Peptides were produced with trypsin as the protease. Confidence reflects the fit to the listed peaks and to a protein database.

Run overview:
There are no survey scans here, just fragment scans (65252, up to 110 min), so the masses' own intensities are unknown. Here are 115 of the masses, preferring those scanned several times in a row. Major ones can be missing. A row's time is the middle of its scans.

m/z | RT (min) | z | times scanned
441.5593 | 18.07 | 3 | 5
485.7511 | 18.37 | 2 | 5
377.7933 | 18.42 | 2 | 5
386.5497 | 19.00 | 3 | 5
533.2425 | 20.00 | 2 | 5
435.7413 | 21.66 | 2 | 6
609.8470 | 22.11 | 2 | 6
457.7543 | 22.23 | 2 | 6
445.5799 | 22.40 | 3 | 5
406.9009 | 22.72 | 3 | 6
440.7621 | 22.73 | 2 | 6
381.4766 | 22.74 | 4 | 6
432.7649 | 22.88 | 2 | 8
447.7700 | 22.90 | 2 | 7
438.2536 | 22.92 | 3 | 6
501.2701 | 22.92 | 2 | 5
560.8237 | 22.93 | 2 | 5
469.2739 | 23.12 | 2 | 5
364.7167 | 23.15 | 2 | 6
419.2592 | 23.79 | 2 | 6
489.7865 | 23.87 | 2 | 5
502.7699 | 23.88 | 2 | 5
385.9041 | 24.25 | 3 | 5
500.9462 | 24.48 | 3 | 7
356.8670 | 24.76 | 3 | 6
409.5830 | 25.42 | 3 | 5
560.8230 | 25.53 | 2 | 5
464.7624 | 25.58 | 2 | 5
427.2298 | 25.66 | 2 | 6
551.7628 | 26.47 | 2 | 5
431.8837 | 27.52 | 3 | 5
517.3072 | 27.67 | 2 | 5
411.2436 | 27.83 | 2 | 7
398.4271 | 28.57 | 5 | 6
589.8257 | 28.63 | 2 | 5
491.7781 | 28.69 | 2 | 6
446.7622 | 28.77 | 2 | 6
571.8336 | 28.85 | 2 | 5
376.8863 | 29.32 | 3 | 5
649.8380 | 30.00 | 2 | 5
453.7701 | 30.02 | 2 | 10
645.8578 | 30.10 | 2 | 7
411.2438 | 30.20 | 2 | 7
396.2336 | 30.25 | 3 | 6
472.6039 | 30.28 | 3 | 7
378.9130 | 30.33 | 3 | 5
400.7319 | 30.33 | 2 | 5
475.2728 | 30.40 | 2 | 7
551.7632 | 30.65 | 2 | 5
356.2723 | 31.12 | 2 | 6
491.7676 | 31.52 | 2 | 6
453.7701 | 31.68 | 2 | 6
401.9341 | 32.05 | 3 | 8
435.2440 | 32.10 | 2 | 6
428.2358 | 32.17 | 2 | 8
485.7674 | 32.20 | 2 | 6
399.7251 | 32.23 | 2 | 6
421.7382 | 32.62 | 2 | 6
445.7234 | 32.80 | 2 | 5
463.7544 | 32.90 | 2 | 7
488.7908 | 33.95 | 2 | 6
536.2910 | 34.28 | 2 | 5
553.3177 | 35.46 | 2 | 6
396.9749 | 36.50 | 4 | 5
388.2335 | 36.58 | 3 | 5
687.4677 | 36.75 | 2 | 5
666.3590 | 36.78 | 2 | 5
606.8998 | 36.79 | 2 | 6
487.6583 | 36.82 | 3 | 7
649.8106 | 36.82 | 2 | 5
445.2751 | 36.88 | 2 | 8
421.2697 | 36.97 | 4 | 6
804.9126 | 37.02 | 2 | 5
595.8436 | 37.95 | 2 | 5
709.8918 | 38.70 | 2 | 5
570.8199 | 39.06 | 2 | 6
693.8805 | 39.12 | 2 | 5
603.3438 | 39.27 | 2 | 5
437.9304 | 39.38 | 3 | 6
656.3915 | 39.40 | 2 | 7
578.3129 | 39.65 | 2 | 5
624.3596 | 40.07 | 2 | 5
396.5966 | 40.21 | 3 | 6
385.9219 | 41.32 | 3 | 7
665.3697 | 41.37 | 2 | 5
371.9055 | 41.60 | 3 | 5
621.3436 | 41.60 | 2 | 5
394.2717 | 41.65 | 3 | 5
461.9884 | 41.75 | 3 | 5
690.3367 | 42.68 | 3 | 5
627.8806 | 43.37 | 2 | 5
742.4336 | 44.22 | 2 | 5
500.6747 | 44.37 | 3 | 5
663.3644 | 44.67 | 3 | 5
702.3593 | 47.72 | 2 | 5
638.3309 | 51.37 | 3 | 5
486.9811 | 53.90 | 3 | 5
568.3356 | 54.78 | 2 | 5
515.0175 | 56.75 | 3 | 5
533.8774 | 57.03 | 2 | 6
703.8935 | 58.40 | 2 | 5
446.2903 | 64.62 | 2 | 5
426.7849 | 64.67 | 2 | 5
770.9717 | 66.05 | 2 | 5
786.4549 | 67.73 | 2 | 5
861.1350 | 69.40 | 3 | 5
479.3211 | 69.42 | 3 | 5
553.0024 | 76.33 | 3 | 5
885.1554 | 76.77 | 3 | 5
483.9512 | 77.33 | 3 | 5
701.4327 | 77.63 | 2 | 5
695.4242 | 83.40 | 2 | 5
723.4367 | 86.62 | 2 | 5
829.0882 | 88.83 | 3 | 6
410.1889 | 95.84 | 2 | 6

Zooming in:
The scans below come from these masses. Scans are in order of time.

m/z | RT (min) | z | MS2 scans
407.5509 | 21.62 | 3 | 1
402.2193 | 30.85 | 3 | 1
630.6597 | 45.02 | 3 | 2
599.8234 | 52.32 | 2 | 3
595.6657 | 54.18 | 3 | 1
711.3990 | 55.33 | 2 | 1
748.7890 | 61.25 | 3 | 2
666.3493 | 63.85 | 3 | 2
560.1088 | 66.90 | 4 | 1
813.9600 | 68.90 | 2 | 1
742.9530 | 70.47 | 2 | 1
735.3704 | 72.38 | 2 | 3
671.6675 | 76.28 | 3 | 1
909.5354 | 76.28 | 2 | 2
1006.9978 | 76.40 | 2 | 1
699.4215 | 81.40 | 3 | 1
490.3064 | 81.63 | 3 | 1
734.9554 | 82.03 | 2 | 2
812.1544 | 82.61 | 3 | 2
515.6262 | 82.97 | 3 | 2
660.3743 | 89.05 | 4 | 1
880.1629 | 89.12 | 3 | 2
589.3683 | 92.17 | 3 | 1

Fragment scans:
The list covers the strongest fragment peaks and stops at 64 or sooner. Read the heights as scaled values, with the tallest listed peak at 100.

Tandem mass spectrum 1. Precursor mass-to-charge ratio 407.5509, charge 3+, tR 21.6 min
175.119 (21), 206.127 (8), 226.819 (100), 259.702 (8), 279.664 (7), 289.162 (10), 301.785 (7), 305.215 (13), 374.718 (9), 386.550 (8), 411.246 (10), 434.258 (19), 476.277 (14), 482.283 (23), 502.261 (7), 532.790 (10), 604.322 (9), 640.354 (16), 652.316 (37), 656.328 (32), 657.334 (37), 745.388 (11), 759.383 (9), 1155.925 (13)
Putative peptide: (tmtpro)-EM(ox)SAAHVR, probability 0.99
Identified fragments:
* 175.119 = y1
* 206.127 = y3(2+)
* 305.215 = intact tag
* 411.246 = y3
* 434.258 = b1
* 482.283 = y4
* 640.354 = y6

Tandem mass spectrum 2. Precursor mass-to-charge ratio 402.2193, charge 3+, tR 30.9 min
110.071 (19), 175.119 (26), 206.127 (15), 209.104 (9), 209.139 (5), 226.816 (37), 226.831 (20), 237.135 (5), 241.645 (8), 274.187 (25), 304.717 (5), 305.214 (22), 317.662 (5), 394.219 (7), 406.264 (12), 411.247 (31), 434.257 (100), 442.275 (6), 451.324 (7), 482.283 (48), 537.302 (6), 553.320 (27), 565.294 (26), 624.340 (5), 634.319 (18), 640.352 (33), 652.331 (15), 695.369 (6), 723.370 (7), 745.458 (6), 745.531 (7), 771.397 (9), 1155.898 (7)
Against scan 1, the neutral mass is about 15.99 Da lighter. Recurring here: that scan's b1, y1, y3, y3(2+), y4 and y6.
Putative peptide: (tmtpro)-EMSAAHVR, probability 0.99
Identified fragments:
* 110.071 = H immonium
* 175.119 = y1
* 206.127 = y3(2+)
* 209.104 = internal AH
* 209.139 = internal HV-CO
* 237.135 = internal HV
* 241.645 = y4(2+)
* 274.187 = y2
* 305.214 = intact tag
* 394.219 = y3-NH3
* 406.264 = a1
* 411.247 = y3
* 434.257 = b1
* 482.283 = y4
* 537.302 = a2
* 553.320 = y5
* 565.294 = b2
* 624.340 = a3
* 634.319 = b3-H2O
* 640.352 = y6
* 652.331 = b3
* 695.369 = a4
* 723.370 = b4
* 771.397 = y7

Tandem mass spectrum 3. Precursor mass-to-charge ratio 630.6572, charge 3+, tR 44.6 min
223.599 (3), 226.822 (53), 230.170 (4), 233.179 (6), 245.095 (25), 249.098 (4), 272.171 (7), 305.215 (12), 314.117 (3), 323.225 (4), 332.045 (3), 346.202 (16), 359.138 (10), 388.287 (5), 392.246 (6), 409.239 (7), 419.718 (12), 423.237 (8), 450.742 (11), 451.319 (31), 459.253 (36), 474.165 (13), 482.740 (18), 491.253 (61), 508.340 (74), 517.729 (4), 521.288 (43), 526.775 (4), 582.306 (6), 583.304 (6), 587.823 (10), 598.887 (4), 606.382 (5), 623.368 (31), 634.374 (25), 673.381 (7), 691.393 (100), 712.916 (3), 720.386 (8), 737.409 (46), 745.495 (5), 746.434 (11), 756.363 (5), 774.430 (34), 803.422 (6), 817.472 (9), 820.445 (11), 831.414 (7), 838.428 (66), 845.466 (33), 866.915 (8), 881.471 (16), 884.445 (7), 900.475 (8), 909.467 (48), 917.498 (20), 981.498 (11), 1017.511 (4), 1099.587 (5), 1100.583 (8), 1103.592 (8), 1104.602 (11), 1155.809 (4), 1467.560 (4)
Putative peptide: (tmtpro)-SELGM(ox)APM(ox)NDGK(tmtpro), probability 0.99
Identified fragments:
* 245.095 = internal PM(ox)
* 305.215 = intact tag
* 359.138 = internal PM(ox)N
* 392.246 = b1
* 451.319 = y1
* 459.253 = y6-CH4SO(2+)
* 474.165 = internal PM(ox)ND
* 482.740 = y6-NH3(2+)
* 491.253 = y6(2+)
* 508.340 = y2
* 521.288 = b2
* 526.775 = y7(2+)
* 606.382 = a3
* 623.368 = y3
* 634.374 = b3
* 673.381 = b4-H2O
* 691.393 = b4
* 720.386 = y4-NH3
* 737.409 = y4
* 774.430 = b5-CH4SO
* 820.445 = y5-CH4SO
* 838.428 = b5
* 845.466 = b6-CH4SO
* 881.471 = a6
* 884.445 = y5
* 909.467 = b6
* 917.498 = y6-CH4SO
* 981.498 = y6

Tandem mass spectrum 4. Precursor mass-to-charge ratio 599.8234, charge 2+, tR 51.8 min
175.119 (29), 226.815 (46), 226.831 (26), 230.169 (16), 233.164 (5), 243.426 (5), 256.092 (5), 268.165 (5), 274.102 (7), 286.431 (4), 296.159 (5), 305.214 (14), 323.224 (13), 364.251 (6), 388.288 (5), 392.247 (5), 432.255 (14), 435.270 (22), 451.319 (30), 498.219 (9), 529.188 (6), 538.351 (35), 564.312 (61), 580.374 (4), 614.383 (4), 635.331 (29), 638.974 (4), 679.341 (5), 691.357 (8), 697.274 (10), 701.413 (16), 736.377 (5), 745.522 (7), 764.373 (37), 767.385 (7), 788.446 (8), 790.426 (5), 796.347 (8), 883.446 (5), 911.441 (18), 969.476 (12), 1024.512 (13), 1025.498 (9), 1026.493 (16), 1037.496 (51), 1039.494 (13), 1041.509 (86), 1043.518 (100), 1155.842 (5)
Putative peptide: (tmtpro)-SAGDEFLR, probability 0.98
Identified fragments:
* 175.119 = y1
* 305.214 = intact tag
* 364.251 = a1
* 392.247 = b1
* 435.270 = y3
* 564.312 = y4
* 635.331 = b4
* 679.341 = y5
* 736.377 = a5
* 764.373 = b5
* 883.446 = a6
* 911.441 = b6

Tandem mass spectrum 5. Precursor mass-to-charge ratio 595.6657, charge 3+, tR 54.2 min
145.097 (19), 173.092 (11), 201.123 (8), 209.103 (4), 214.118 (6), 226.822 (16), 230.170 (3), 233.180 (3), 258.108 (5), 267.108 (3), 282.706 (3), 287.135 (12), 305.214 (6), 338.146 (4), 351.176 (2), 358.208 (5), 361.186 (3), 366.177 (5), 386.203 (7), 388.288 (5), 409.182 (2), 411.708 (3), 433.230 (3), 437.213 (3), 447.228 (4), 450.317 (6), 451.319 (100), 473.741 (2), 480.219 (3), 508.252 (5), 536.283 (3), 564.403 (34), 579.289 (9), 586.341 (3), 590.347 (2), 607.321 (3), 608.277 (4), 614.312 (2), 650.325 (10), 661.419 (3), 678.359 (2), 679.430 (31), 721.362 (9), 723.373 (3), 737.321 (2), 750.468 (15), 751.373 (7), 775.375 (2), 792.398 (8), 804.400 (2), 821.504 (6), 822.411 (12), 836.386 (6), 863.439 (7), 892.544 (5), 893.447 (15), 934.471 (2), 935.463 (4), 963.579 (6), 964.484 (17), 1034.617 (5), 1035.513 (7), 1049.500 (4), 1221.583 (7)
Putative peptide: TANVVEHAAAAADLK(tmtpro), probability 0.99
Identified fragments:
* 145.097 = a2
* 173.092 = b2
* 209.103 = internal HA
* 214.118 = internal NV
* 258.108 = internal AAD
* 267.108 = internal EH
* 282.706 = y2(2+)
* 287.135 = b3
* 305.214 = intact tag
* 338.146 = internal EHA
* 351.176 = internal HAAA
* 358.208 = a4
* 366.177 = internal VEH
* 386.203 = b4
* 409.182 = internal EHAA
* 411.708 = b8(2+)
* 437.213 = internal VEHA
* 447.228 = b9(2+)
* 451.319 = y1
* 473.741 = b10-H2O(2+)
* 564.403 = y2
* 586.341 = y9(2+)
* 614.312 = b6
* 661.419 = y3-H2O
* 679.430 = y3
* 723.373 = a7
* 750.468 = y4
* 751.373 = b7
* 804.400 = b8-H2O
* 821.504 = y5
* 822.411 = b8
* 892.544 = y6
* 893.447 = b9
* 963.579 = y7
* 964.484 = b10
* 1034.617 = y8
* 1035.513 = b11
* 1221.583 = b13

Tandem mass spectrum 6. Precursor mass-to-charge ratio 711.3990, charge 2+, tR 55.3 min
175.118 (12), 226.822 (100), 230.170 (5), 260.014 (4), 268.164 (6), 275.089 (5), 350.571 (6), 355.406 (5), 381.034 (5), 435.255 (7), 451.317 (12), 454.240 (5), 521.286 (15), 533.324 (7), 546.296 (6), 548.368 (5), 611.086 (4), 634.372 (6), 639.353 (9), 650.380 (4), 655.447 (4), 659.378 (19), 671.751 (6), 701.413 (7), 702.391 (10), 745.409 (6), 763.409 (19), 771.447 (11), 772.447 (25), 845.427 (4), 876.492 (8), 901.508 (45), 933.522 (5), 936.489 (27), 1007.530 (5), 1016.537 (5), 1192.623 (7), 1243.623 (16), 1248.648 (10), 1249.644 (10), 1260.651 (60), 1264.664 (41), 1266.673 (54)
Putative peptide: (tmtpro)-TDLELGGTGVR, probability 0.99
Identified fragments:
* 175.118 = y1
* 521.286 = b2
* 546.296 = y6
* 634.372 = b3
* 659.378 = y7
* 702.391 = p-H2O(2+)
* 745.409 = b4-H2O
* 763.409 = b4
* 876.492 = b5
* 901.508 = y9
* 933.522 = b6
* 1016.537 = y10

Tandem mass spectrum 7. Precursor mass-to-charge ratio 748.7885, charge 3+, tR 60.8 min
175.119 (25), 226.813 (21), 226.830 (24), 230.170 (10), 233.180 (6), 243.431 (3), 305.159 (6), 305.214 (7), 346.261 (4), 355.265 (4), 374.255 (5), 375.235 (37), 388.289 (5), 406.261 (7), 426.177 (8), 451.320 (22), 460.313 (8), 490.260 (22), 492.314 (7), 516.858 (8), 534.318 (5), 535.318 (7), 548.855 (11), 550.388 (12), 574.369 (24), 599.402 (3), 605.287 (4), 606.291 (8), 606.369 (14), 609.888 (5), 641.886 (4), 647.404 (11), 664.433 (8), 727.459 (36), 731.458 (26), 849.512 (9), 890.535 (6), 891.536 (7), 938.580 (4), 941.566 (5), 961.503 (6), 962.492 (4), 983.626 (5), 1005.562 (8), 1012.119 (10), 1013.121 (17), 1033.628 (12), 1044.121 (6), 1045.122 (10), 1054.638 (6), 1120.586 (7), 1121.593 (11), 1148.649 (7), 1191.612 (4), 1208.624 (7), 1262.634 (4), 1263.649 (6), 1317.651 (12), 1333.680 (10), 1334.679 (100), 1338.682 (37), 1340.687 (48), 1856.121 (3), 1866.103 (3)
Putative peptide: (tmtpro)-K(tmtpro)M(ox)VIN(deam)ALNANVK(tmtpro), probability 0.99
Identified fragments:
* 305.214 = intact tag
* 451.320 = y1
* 492.314 = b3(2+)
* 548.855 = b4(2+)
* 550.388 = y2
* 606.369 = b5(2+)
* 641.886 = b6(2+)
* 647.404 = y3-NH3
* 664.433 = y3
* 727.459 = p-CH4SO(3+)
* 849.512 = y5
* 983.626 = b3
* 1033.628 = y7
* 1148.649 = y8

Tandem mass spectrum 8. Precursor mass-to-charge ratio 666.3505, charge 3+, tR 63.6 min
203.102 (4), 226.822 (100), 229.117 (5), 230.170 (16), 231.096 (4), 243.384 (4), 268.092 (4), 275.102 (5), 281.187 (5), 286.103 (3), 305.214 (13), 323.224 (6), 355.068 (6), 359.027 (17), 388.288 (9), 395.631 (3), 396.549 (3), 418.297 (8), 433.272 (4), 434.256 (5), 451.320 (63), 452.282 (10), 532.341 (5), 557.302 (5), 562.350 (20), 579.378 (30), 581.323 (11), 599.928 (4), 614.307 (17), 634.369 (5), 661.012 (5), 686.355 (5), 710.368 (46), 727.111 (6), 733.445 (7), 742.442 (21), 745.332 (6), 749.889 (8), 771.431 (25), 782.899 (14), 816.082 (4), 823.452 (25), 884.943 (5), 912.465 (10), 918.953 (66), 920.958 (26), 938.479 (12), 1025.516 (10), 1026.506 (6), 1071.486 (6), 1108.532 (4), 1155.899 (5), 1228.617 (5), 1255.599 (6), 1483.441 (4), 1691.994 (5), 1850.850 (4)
Putative peptide: (tmtpro)-FEELN(deam)STEYQK(tmtpro), probability 0.99
Identified fragments:
* 305.214 = intact tag
* 451.320 = y1
* 452.282 = b1
* 562.350 = y2-NH3
* 579.378 = y2
* 581.323 = b2
* 710.368 = b3
* 742.442 = y3
* 823.452 = b4
* 938.479 = b5
* 1025.516 = b6
* 1255.599 = b8

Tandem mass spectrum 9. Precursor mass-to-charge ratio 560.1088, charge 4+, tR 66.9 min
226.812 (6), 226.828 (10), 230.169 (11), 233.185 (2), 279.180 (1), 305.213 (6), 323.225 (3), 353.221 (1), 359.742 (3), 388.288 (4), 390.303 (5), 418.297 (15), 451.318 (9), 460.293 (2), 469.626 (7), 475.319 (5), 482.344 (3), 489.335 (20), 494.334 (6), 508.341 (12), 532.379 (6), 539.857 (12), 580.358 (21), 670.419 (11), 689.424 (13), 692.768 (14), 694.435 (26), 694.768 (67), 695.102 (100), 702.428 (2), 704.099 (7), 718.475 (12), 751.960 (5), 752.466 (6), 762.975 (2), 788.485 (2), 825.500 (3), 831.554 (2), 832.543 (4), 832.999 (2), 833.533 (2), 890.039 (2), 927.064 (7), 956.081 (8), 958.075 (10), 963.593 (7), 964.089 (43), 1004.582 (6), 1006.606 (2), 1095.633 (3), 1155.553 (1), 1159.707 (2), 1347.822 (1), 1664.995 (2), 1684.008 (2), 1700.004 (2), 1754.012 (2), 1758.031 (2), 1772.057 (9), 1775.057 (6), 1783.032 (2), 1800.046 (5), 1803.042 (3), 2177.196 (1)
Putative peptide: (tmtpro)-LLK(tmtpro)DGDRLPIGK(tmtpro), probability 0.99
Identified fragments:
* 305.213 = intact tag
* 359.742 = y4(2+)
* 390.303 = a1
* 418.297 = b1
* 451.318 = y1
* 469.626 = b7(3+)
* 482.344 = b3(2+)
* 494.334 = y6(2+)
* 508.341 = y2
* 539.857 = b4(2+)
* 580.358 = y8(2+)
* 718.475 = y4
* 751.960 = b8-NH3(2+)
* 752.466 = b8-NH3(2+)+i
* 831.554 = y5
* 1159.707 = y8

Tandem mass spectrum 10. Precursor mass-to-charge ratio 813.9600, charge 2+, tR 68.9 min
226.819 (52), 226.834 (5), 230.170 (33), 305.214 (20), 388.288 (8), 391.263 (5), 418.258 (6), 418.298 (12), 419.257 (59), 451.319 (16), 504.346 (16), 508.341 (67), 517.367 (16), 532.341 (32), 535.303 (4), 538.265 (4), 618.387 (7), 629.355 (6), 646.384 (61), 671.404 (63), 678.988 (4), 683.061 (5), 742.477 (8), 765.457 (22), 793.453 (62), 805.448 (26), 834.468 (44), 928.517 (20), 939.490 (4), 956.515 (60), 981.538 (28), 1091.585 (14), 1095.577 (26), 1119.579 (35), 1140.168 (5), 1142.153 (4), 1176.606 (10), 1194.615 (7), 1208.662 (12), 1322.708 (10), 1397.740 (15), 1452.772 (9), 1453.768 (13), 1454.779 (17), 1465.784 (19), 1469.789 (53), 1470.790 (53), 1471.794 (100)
Putative peptide: (tmtpro)-NLNFYYGK(tmtpro), probability 0.99
Identified fragments:
* 305.214 = intact tag
* 391.263 = a1
* 419.257 = b1
* 451.319 = y1
* 504.346 = a2
* 508.341 = y2
* 532.341 = b2
* 538.265 = internal LNFY
* 618.387 = a3
* 629.355 = b3-NH3
* 646.384 = b3
* 671.404 = y3
* 765.457 = a4
* 793.453 = b4
* 805.448 = p-NH3(2+)
* 834.468 = y4
* 928.517 = a5
* 939.490 = b5-NH3
* 956.515 = b5
* 981.538 = y5
* 1091.585 = a6
* 1095.577 = y6
* 1119.579 = b6
* 1176.606 = b7
* 1208.662 = y7

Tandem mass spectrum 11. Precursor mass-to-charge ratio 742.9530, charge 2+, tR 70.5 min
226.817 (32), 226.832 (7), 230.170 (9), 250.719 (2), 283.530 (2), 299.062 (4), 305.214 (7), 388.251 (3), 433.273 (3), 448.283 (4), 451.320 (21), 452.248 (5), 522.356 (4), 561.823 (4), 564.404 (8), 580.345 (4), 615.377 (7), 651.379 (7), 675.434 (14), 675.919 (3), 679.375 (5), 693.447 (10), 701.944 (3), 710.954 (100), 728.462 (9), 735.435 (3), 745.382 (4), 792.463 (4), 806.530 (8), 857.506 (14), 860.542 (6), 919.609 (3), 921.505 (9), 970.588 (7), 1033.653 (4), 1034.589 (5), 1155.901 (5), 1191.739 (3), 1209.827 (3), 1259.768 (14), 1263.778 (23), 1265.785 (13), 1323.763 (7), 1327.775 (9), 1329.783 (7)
Putative peptide: (tmtpro)-M(ox)NLLEIK(tmtpro), probability 0.99
Identified fragments:
* 305.214 = intact tag
* 451.320 = y1
* 452.248 = b1
* 564.404 = y2
* 615.377 = b3-CH4SO
* 651.379 = a3
* 675.434 = y3-H2O
* 679.375 = b3
* 693.447 = y3
* 710.954 = p-CH4SO(2+)
* 728.462 = b4-CH4SO
* 792.463 = b4
* 806.530 = y4
* 857.506 = b5-CH4SO
* 919.609 = y5
* 921.505 = b5
* 970.588 = b6-CH4SO
* 1033.653 = y6
* 1034.589 = b6

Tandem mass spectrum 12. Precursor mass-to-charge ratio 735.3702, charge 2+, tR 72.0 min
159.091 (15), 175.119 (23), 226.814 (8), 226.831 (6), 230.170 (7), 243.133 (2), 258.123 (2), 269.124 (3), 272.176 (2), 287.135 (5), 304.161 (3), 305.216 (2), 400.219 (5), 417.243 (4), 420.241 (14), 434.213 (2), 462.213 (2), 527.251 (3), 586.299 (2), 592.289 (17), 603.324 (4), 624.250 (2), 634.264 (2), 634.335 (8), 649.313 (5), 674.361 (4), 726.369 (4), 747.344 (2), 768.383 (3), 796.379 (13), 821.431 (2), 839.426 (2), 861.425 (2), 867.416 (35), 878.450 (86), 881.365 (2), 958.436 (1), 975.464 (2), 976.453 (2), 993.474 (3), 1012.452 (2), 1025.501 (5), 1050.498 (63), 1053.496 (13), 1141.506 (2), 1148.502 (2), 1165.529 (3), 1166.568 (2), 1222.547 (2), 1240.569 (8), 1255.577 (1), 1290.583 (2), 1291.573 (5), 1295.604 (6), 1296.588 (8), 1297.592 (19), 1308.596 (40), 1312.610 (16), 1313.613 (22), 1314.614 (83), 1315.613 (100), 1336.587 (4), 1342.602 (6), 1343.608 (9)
Putative peptide: (tmtpro)-DGDGFAWIER, probability 0.85 or (tmtpro)-DGDGFAWLER, probability 0.10
Leucine and isoleucine cannot be told apart here.
Identified fragments (first sequence):
* 159.091 = W immonium
* 175.119 = y1
* 243.133 = internal IE
* 258.123 = internal AW
* 287.135 = y2-NH3
* 304.161 = y2
* 305.216 = intact tag
* 400.219 = y3-NH3
* 417.243 = y3
* 420.241 = b1
* 462.213 = internal GFAW
* 586.299 = y4-NH3
* 592.289 = b3
* 603.324 = y4
* 649.313 = b4
* 674.361 = y5
* 726.369 = p-H2O(2+)
* 768.383 = a5
* 796.379 = b5
* 821.431 = y6
* 861.425 = y7-NH3
* 867.416 = b6
* 878.450 = y7
* 975.464 = y8-H2O
* 976.453 = y8-NH3
* 993.474 = y8
* 1025.501 = a7
* 1050.498 = y9
* 1053.496 = b7
* 1166.568 = b8

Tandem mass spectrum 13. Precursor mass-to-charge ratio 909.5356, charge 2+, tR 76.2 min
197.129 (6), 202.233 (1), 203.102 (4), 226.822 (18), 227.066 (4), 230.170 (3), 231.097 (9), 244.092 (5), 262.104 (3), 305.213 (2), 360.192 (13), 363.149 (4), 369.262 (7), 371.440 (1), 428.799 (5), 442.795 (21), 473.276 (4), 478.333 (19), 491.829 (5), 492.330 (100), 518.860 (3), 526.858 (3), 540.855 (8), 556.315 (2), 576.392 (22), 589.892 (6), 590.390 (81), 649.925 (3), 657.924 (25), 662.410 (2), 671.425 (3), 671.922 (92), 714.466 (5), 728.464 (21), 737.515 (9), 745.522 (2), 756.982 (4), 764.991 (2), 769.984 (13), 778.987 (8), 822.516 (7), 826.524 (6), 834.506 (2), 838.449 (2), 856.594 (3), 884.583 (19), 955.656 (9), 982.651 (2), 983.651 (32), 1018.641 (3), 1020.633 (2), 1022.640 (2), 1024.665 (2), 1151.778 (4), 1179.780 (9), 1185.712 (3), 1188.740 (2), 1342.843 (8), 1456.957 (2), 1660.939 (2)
Putative peptide: (tmtpro)-K(tmtpro)FVPVYITEN, probability 0.99
Identified fragments:
* 197.129 = internal VP
* 203.102 = internal TE-CO
* 231.097 = internal TE
* 244.092 = y2-H2O
* 262.104 = y2
* 305.213 = intact tag
* 360.192 = internal PVY
* 363.149 = y3
* 473.276 = internal PVYI
* 590.390 = b5(2+)
* 671.922 = b6(2+)
* 728.464 = b7(2+)
* 737.515 = b1
* 769.984 = b8-H2O(2+)
* 778.987 = b8(2+)
* 834.506 = b9-H2O(2+)
* 856.594 = a2
* 884.583 = b2
* 955.656 = a3
* 983.651 = b3
* 1151.778 = a5
* 1179.780 = b5
* 1342.843 = b6

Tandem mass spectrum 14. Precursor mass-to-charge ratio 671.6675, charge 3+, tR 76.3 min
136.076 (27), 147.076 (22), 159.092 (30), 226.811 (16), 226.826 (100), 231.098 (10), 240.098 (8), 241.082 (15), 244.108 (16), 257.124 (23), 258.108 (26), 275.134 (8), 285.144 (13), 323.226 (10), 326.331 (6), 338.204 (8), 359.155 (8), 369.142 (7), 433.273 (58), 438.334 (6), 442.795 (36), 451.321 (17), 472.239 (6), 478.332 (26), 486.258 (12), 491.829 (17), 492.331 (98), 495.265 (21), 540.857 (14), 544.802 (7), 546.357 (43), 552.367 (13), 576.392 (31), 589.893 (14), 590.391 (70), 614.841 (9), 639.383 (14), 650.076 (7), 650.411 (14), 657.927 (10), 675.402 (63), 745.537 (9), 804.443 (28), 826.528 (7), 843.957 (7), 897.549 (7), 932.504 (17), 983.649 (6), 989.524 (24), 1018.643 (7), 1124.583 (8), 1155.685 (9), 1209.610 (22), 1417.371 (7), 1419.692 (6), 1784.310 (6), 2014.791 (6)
Putative peptide: (tmtpro)-QLEEQGYGWLTEQQ, probability 0.99
Identified fragments:
* 136.076 = Y immonium
* 147.076 = y1
* 159.092 = W immonium
* 257.124 = y2-H2O
* 258.108 = y2-NH3
* 275.134 = y2
* 359.155 = internal TEQ
* 433.273 = b1
* 472.239 = internal LTEQ
* 546.357 = b2
* 675.402 = b3
* 804.443 = b4
* 932.504 = b5
* 989.524 = b6
* 1209.610 = b8

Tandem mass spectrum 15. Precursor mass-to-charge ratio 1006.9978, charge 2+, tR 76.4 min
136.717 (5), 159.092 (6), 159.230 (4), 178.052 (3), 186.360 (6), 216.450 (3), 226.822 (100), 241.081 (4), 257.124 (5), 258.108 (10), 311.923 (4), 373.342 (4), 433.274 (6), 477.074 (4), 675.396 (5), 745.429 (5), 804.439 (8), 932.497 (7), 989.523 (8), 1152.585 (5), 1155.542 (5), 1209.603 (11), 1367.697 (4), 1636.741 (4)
Same neutral mass as scan 14, in a different charge state and at about the same time. The peaks in common include that scan's b1, b3, b4, b5, b6 and b8.
Putative peptide: (tmtpro)-QLEEQGYGWLTEQQ, probability 0.99
Identified fragments:
* 159.092 = W immonium
* 257.124 = y2-H2O
* 258.108 = y2-NH3
* 433.274 = b1
* 675.396 = b3
* 804.439 = b4
* 932.497 = b5
* 989.523 = b6
* 1152.585 = b7
* 1209.603 = b8

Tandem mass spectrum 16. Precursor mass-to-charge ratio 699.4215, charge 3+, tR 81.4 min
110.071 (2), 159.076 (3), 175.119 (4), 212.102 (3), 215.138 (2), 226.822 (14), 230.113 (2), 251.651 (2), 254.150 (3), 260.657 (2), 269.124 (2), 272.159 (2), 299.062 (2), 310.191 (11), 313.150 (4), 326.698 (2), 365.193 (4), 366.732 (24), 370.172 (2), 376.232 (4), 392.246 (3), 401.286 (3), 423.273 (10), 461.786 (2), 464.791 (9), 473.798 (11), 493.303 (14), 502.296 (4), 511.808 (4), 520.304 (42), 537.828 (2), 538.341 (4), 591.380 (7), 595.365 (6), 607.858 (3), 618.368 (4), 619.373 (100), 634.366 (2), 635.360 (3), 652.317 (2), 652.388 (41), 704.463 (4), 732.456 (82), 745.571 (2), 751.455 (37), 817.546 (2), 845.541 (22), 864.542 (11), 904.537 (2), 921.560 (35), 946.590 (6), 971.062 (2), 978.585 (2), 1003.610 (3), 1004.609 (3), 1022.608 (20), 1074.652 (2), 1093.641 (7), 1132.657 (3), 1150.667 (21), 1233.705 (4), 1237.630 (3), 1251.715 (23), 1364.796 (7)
Putative peptide: (tmtpro)-SQVLITGATGLVGGHLLR, probability 0.99
Identified fragments:
* 110.071 = H immonium
* 159.076 = internal TG
* 175.119 = y1
* 212.102 = internal TGA-H2O
* 215.138 = internal IT
* 230.113 = internal TGA
* 254.150 = internal ITG-H2O
* 272.159 = internal ITG
* 326.698 = y6(2+)
* 365.193 = internal GGHL
* 376.232 = y7(2+)
* 392.246 = b1
* 401.286 = y3
* 502.296 = b2-H2O
* 511.808 = y10(2+)
* 520.304 = b2
* 538.341 = y4
* 591.380 = a3
* 595.365 = y5
* 619.373 = b3
* 635.360 = y6-NH3
* 652.388 = y6
* 704.463 = a4
* 732.456 = b4
* 751.455 = y7
* 817.546 = a5
* 845.541 = b5
* 864.542 = y8
* 904.537 = y9-NH3
* 921.560 = y9
* 946.590 = b6
* 1003.610 = b7
* 1004.609 = b7+i
* 1022.608 = y10
* 1074.652 = b8
* 1093.641 = y11
* 1132.657 = y12-H2O
* 1150.667 = y12
* 1233.705 = y13-H2O
* 1251.715 = y13
* 1364.796 = y14

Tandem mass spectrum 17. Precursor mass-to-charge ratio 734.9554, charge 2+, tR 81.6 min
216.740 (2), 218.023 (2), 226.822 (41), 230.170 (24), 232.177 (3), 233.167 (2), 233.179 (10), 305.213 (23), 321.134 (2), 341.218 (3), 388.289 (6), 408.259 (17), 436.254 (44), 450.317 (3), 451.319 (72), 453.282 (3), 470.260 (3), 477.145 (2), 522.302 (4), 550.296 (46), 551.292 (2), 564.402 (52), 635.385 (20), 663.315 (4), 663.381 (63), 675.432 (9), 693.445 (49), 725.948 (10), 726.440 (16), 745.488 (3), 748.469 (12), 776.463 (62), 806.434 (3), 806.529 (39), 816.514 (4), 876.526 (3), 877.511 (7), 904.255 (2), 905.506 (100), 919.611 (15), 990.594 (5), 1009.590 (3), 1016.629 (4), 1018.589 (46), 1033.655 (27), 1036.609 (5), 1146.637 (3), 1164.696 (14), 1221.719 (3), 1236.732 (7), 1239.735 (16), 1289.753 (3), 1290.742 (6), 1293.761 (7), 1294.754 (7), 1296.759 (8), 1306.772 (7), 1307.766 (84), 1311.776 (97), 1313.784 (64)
Against scan 11, the neutral mass is about 16.00 Da lighter. The peaks in common include scan 11's y1, y2, y3, y4, y5 and y6. Moved by the same mass: scan 11's b1 to 436.254, b3 to 663.381, b4 to 776.463, b5 to 905.506, b6 to 1018.589.
Putative peptide: (tmtpro)-MNLLEIK(tmtpro), probability 0.99
Identified fragments:
* 305.213 = intact tag
* 341.218 = internal NLL
* 408.259 = a1
* 436.254 = b1
* 451.319 = y1
* 470.260 = internal NLLE
* 522.302 = a2
* 550.296 = b2
* 564.402 = y2
* 635.385 = a3
* 663.381 = b3
* 675.432 = y3-H2O
* 693.445 = y3
* 725.948 = p-H2O(2+)
* 726.440 = p-NH3(2+)
* 748.469 = a4
* 776.463 = b4
* 806.529 = y4
* 877.511 = a5
* 905.506 = b5
* 919.611 = y5
* 990.594 = a6
* 1016.629 = y6-NH3
* 1018.589 = b6
* 1033.655 = y6

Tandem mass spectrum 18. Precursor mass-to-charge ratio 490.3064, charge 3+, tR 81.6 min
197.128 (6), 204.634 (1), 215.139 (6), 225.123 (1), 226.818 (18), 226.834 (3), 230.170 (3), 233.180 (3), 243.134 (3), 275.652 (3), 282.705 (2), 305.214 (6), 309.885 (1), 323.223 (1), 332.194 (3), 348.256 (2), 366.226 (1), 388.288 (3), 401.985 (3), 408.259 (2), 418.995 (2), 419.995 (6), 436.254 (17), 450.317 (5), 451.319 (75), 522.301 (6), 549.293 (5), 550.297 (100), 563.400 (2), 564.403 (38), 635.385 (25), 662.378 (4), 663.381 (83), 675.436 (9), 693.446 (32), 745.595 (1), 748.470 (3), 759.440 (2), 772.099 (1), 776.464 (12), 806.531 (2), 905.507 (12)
The same neutral mass as scan 17, at another charge and at about the same time. The peaks in common include that scan's b2, b3, b4, b5, y1, y2, y3 and y4.
Putative peptide: (tmtpro)-MNLLEIK(tmtpro), probability 0.99
Identified fragments:
* 215.139 = internal LE-CO
* 225.123 = internal LE-H2O
* 243.134 = internal LE
* 282.705 = y2(2+)
* 305.214 = intact tag
* 408.259 = a1
* 436.254 = b1
* 451.319 = y1
* 522.301 = a2
* 550.297 = b2
* 564.403 = y2
* 635.385 = a3
* 663.381 = b3
* 675.436 = y3-H2O
* 693.446 = y3
* 748.470 = a4
* 759.440 = b4-NH3
* 776.464 = b4
* 806.531 = y4
* 905.507 = b5

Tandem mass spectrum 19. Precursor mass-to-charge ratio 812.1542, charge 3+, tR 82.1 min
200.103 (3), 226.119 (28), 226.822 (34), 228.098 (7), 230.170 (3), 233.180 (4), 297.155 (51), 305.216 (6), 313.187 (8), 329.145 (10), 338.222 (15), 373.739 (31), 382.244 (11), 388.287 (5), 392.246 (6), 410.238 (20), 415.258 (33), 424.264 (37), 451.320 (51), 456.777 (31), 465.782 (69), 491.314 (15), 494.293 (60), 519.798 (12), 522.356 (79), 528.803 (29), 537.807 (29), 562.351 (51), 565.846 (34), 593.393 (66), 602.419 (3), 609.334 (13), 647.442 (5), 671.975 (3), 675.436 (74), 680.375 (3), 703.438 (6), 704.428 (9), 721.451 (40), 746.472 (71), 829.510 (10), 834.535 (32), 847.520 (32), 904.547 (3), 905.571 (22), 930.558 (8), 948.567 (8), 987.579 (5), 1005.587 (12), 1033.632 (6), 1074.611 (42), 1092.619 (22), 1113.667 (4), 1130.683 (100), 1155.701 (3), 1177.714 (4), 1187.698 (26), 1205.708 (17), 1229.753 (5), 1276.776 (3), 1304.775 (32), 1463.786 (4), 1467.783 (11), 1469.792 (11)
Putative peptide: (tmtpro)-SVAIATTGSLVPQALQAAK(tmtpro), probability 0.99
Identified fragments:
* 200.103 = internal QA
* 226.119 = internal PQ
* 297.155 = internal PQA
* 305.216 = intact tag
* 313.187 = internal QAL
* 392.246 = b1
* 410.238 = internal PQAL
* 451.320 = y1
* 491.314 = b2
* 522.356 = y2
* 562.351 = b3
* 565.846 = y8(2+)
* 593.393 = y3
* 609.334 = internal PQALQA
* 647.442 = a4
* 675.436 = b4
* 703.438 = y4-H2O
* 704.428 = y4-NH3
* 721.451 = y4
* 746.472 = b5
* 829.510 = b6-H2O
* 834.535 = y5
* 847.520 = b6
* 905.571 = y6
* 930.558 = b7-H2O
* 948.567 = b7
* 987.579 = b8-H2O
* 1005.587 = b8
* 1033.632 = y7
* 1074.611 = b9-H2O
* 1092.619 = b9
* 1113.667 = y8-NH3
* 1130.683 = y8
* 1177.714 = a10
* 1187.698 = b10-H2O
* 1205.708 = b10
* 1229.753 = y9
* 1276.776 = a11
* 1304.775 = b11

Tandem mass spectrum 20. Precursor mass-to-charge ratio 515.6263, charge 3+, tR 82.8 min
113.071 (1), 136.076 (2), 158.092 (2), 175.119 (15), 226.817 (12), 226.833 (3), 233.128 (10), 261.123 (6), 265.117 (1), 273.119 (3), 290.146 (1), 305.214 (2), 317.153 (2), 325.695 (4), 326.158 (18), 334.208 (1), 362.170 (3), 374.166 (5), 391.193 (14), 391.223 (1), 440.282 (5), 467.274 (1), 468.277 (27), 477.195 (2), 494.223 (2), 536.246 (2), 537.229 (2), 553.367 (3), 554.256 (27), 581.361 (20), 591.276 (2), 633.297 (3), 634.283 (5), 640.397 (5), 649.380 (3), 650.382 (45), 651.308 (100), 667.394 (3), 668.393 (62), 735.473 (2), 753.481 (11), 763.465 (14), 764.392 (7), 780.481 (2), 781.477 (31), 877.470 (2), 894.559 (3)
Putative peptide: (tmtpro)-YLSLLPYTDR, probability 0.99
Identified fragments:
* 136.076 = Y immonium
* 158.092 = y1-NH3
* 175.119 = y1
* 233.128 = internal PY-CO
* 261.123 = internal PY
* 265.117 = internal YT
* 273.119 = y2-NH3
* 290.146 = y2
* 305.214 = intact tag
* 317.153 = y5-H2O(2+)
* 326.158 = y5(2+)
* 362.170 = internal PYT
* 374.166 = y3-NH3
* 391.193 = y3
* 440.282 = a1
* 468.277 = b1
* 477.195 = internal PYTD
* 536.246 = y4-H2O
* 537.229 = y4-NH3
* 553.367 = a2
* 554.256 = y4
* 581.361 = b2
* 633.297 = y5-H2O
* 634.283 = y5-NH3
* 640.397 = a3
* 650.382 = b3-H2O
* 651.308 = y5
* 668.393 = b3
* 753.481 = a4
* 763.465 = b4-H2O
* 764.392 = y6
* 781.477 = b4
* 877.470 = y7
* 894.559 = b5

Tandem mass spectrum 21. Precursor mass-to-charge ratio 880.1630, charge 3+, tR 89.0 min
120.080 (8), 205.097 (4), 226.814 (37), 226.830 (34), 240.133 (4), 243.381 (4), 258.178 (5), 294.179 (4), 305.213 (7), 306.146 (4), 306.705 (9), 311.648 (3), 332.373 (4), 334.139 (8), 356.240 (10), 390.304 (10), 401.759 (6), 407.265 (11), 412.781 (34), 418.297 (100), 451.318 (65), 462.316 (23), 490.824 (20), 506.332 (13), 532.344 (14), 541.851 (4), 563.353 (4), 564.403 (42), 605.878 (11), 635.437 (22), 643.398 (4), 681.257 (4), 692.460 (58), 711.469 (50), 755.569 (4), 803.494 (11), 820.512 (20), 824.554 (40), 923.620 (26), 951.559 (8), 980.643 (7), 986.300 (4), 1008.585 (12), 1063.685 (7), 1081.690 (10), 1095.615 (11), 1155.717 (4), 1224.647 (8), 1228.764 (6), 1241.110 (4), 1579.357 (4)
Putative peptide: (tmtpro)-LPPVLVGTFGEESGMQGALK(tmtpro), probability 0.99
Identified fragments:
* 120.080 = F immonium
* 205.097 = internal FG
* 294.179 = internal PPV
* 305.213 = intact tag
* 306.146 = internal GTF
* 334.139 = internal FGE
* 390.304 = a1
* 407.265 = internal PPVL
* 418.297 = b1
* 451.318 = y1
* 506.332 = internal PPVLV
* 563.353 = internal PPVLVG
* 564.403 = y2
* 635.437 = y3
* 692.460 = y4
* 711.469 = b4
* 803.494 = y5-NH3
* 820.512 = y5
* 824.554 = b5
* 923.620 = b6
* 951.559 = y6
* 980.643 = b7
* 1008.585 = y7
* 1063.685 = b8-H2O
* 1081.690 = b8
* 1095.615 = y8
* 1224.647 = y9
* 1228.764 = b9

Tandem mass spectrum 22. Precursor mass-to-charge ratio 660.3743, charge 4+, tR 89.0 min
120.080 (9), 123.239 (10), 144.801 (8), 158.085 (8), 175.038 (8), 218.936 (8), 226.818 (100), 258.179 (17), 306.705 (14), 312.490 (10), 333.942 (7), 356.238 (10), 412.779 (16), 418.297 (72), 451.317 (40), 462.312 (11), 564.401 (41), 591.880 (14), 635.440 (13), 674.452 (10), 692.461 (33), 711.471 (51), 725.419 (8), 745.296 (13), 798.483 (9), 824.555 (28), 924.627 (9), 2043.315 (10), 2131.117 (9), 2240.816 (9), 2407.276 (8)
The same neutral mass as scan 21, in a different charge state and at about the same time. The peaks in common include that scan's b1, b4, b5, y1, y2, y3 and y4.
Putative peptide: (tmtpro)-LPPVLVGTFGEESGMQGALK(tmtpro), probability 0.90
Identified fragments:
* 120.080 = F immonium
* 418.297 = b1
* 451.317 = y1
* 564.401 = y2
* 635.440 = y3
* 674.452 = y4-H2O
* 692.461 = y4
* 711.471 = b4
* 824.555 = b5

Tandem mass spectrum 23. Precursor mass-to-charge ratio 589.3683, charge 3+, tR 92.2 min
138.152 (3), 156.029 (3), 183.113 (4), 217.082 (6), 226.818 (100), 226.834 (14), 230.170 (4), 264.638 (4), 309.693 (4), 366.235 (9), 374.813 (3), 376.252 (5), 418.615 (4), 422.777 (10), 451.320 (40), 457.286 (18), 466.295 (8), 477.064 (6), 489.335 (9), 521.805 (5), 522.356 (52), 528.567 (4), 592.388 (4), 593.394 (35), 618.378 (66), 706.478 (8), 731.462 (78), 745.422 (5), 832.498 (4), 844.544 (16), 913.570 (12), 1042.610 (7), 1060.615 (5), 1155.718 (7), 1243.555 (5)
Putative peptide: (tmtpro)-ALEIISELAAK(tmtpro), probability 0.99
Identified fragments:
* 217.082 = internal SE
* 376.252 = b1
* 451.320 = y1
* 489.335 = b2
* 522.356 = y2
* 593.394 = y3
* 618.378 = b3
* 706.478 = y4
* 731.462 = b4
* 844.544 = b5
* 913.570 = b6-H2O
* 1042.610 = b7-H2O
* 1060.615 = b7

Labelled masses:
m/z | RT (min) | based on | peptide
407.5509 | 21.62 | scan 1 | (tmtpro)-EM(ox)SAAHVR
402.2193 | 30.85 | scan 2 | (tmtpro)-EMSAAHVR
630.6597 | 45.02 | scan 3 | (tmtpro)-SELGM(ox)APM(ox)NDGK(tmtpro)
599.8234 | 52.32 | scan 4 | (tmtpro)-SAGDEFLR
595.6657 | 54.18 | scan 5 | TANVVEHAAAAADLK(tmtpro)
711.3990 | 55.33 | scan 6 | (tmtpro)-TDLELGGTGVR
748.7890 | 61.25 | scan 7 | (tmtpro)-K(tmtpro)M(ox)VIN(deam)ALNANVK(tmtpro)
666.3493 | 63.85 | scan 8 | (tmtpro)-FEELN(deam)STEYQK(tmtpro)
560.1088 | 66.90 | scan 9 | (tmtpro)-LLK(tmtpro)DGDRLPIGK(tmtpro)
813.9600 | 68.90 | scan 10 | (tmtpro)-NLNFYYGK(tmtpro)
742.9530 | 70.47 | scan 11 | (tmtpro)-M(ox)NLLEIK(tmtpro)
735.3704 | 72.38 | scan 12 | (tmtpro)-DGDGFAWIER
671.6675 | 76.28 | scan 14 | (tmtpro)-QLEEQGYGWLTEQQ
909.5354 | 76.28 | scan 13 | (tmtpro)-K(tmtpro)FVPVYITEN
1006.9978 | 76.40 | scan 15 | (tmtpro)-QLEEQGYGWLTEQQ
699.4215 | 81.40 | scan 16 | (tmtpro)-SQVLITGATGLVGGHLLR
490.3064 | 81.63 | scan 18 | (tmtpro)-MNLLEIK(tmtpro)
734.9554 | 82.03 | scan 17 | (tmtpro)-MNLLEIK(tmtpro)
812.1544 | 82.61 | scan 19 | (tmtpro)-SVAIATTGSLVPQALQAAK(tmtpro)
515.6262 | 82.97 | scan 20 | (tmtpro)-YLSLLPYTDR
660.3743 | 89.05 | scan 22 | (tmtpro)-LPPVLVGTFGEESGMQGALK(tmtpro)
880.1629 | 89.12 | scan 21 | (tmtpro)-LPPVLVGTFGEESGMQGALK(tmtpro)
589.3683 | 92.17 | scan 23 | (tmtpro)-ALEIISELAAK(tmtpro)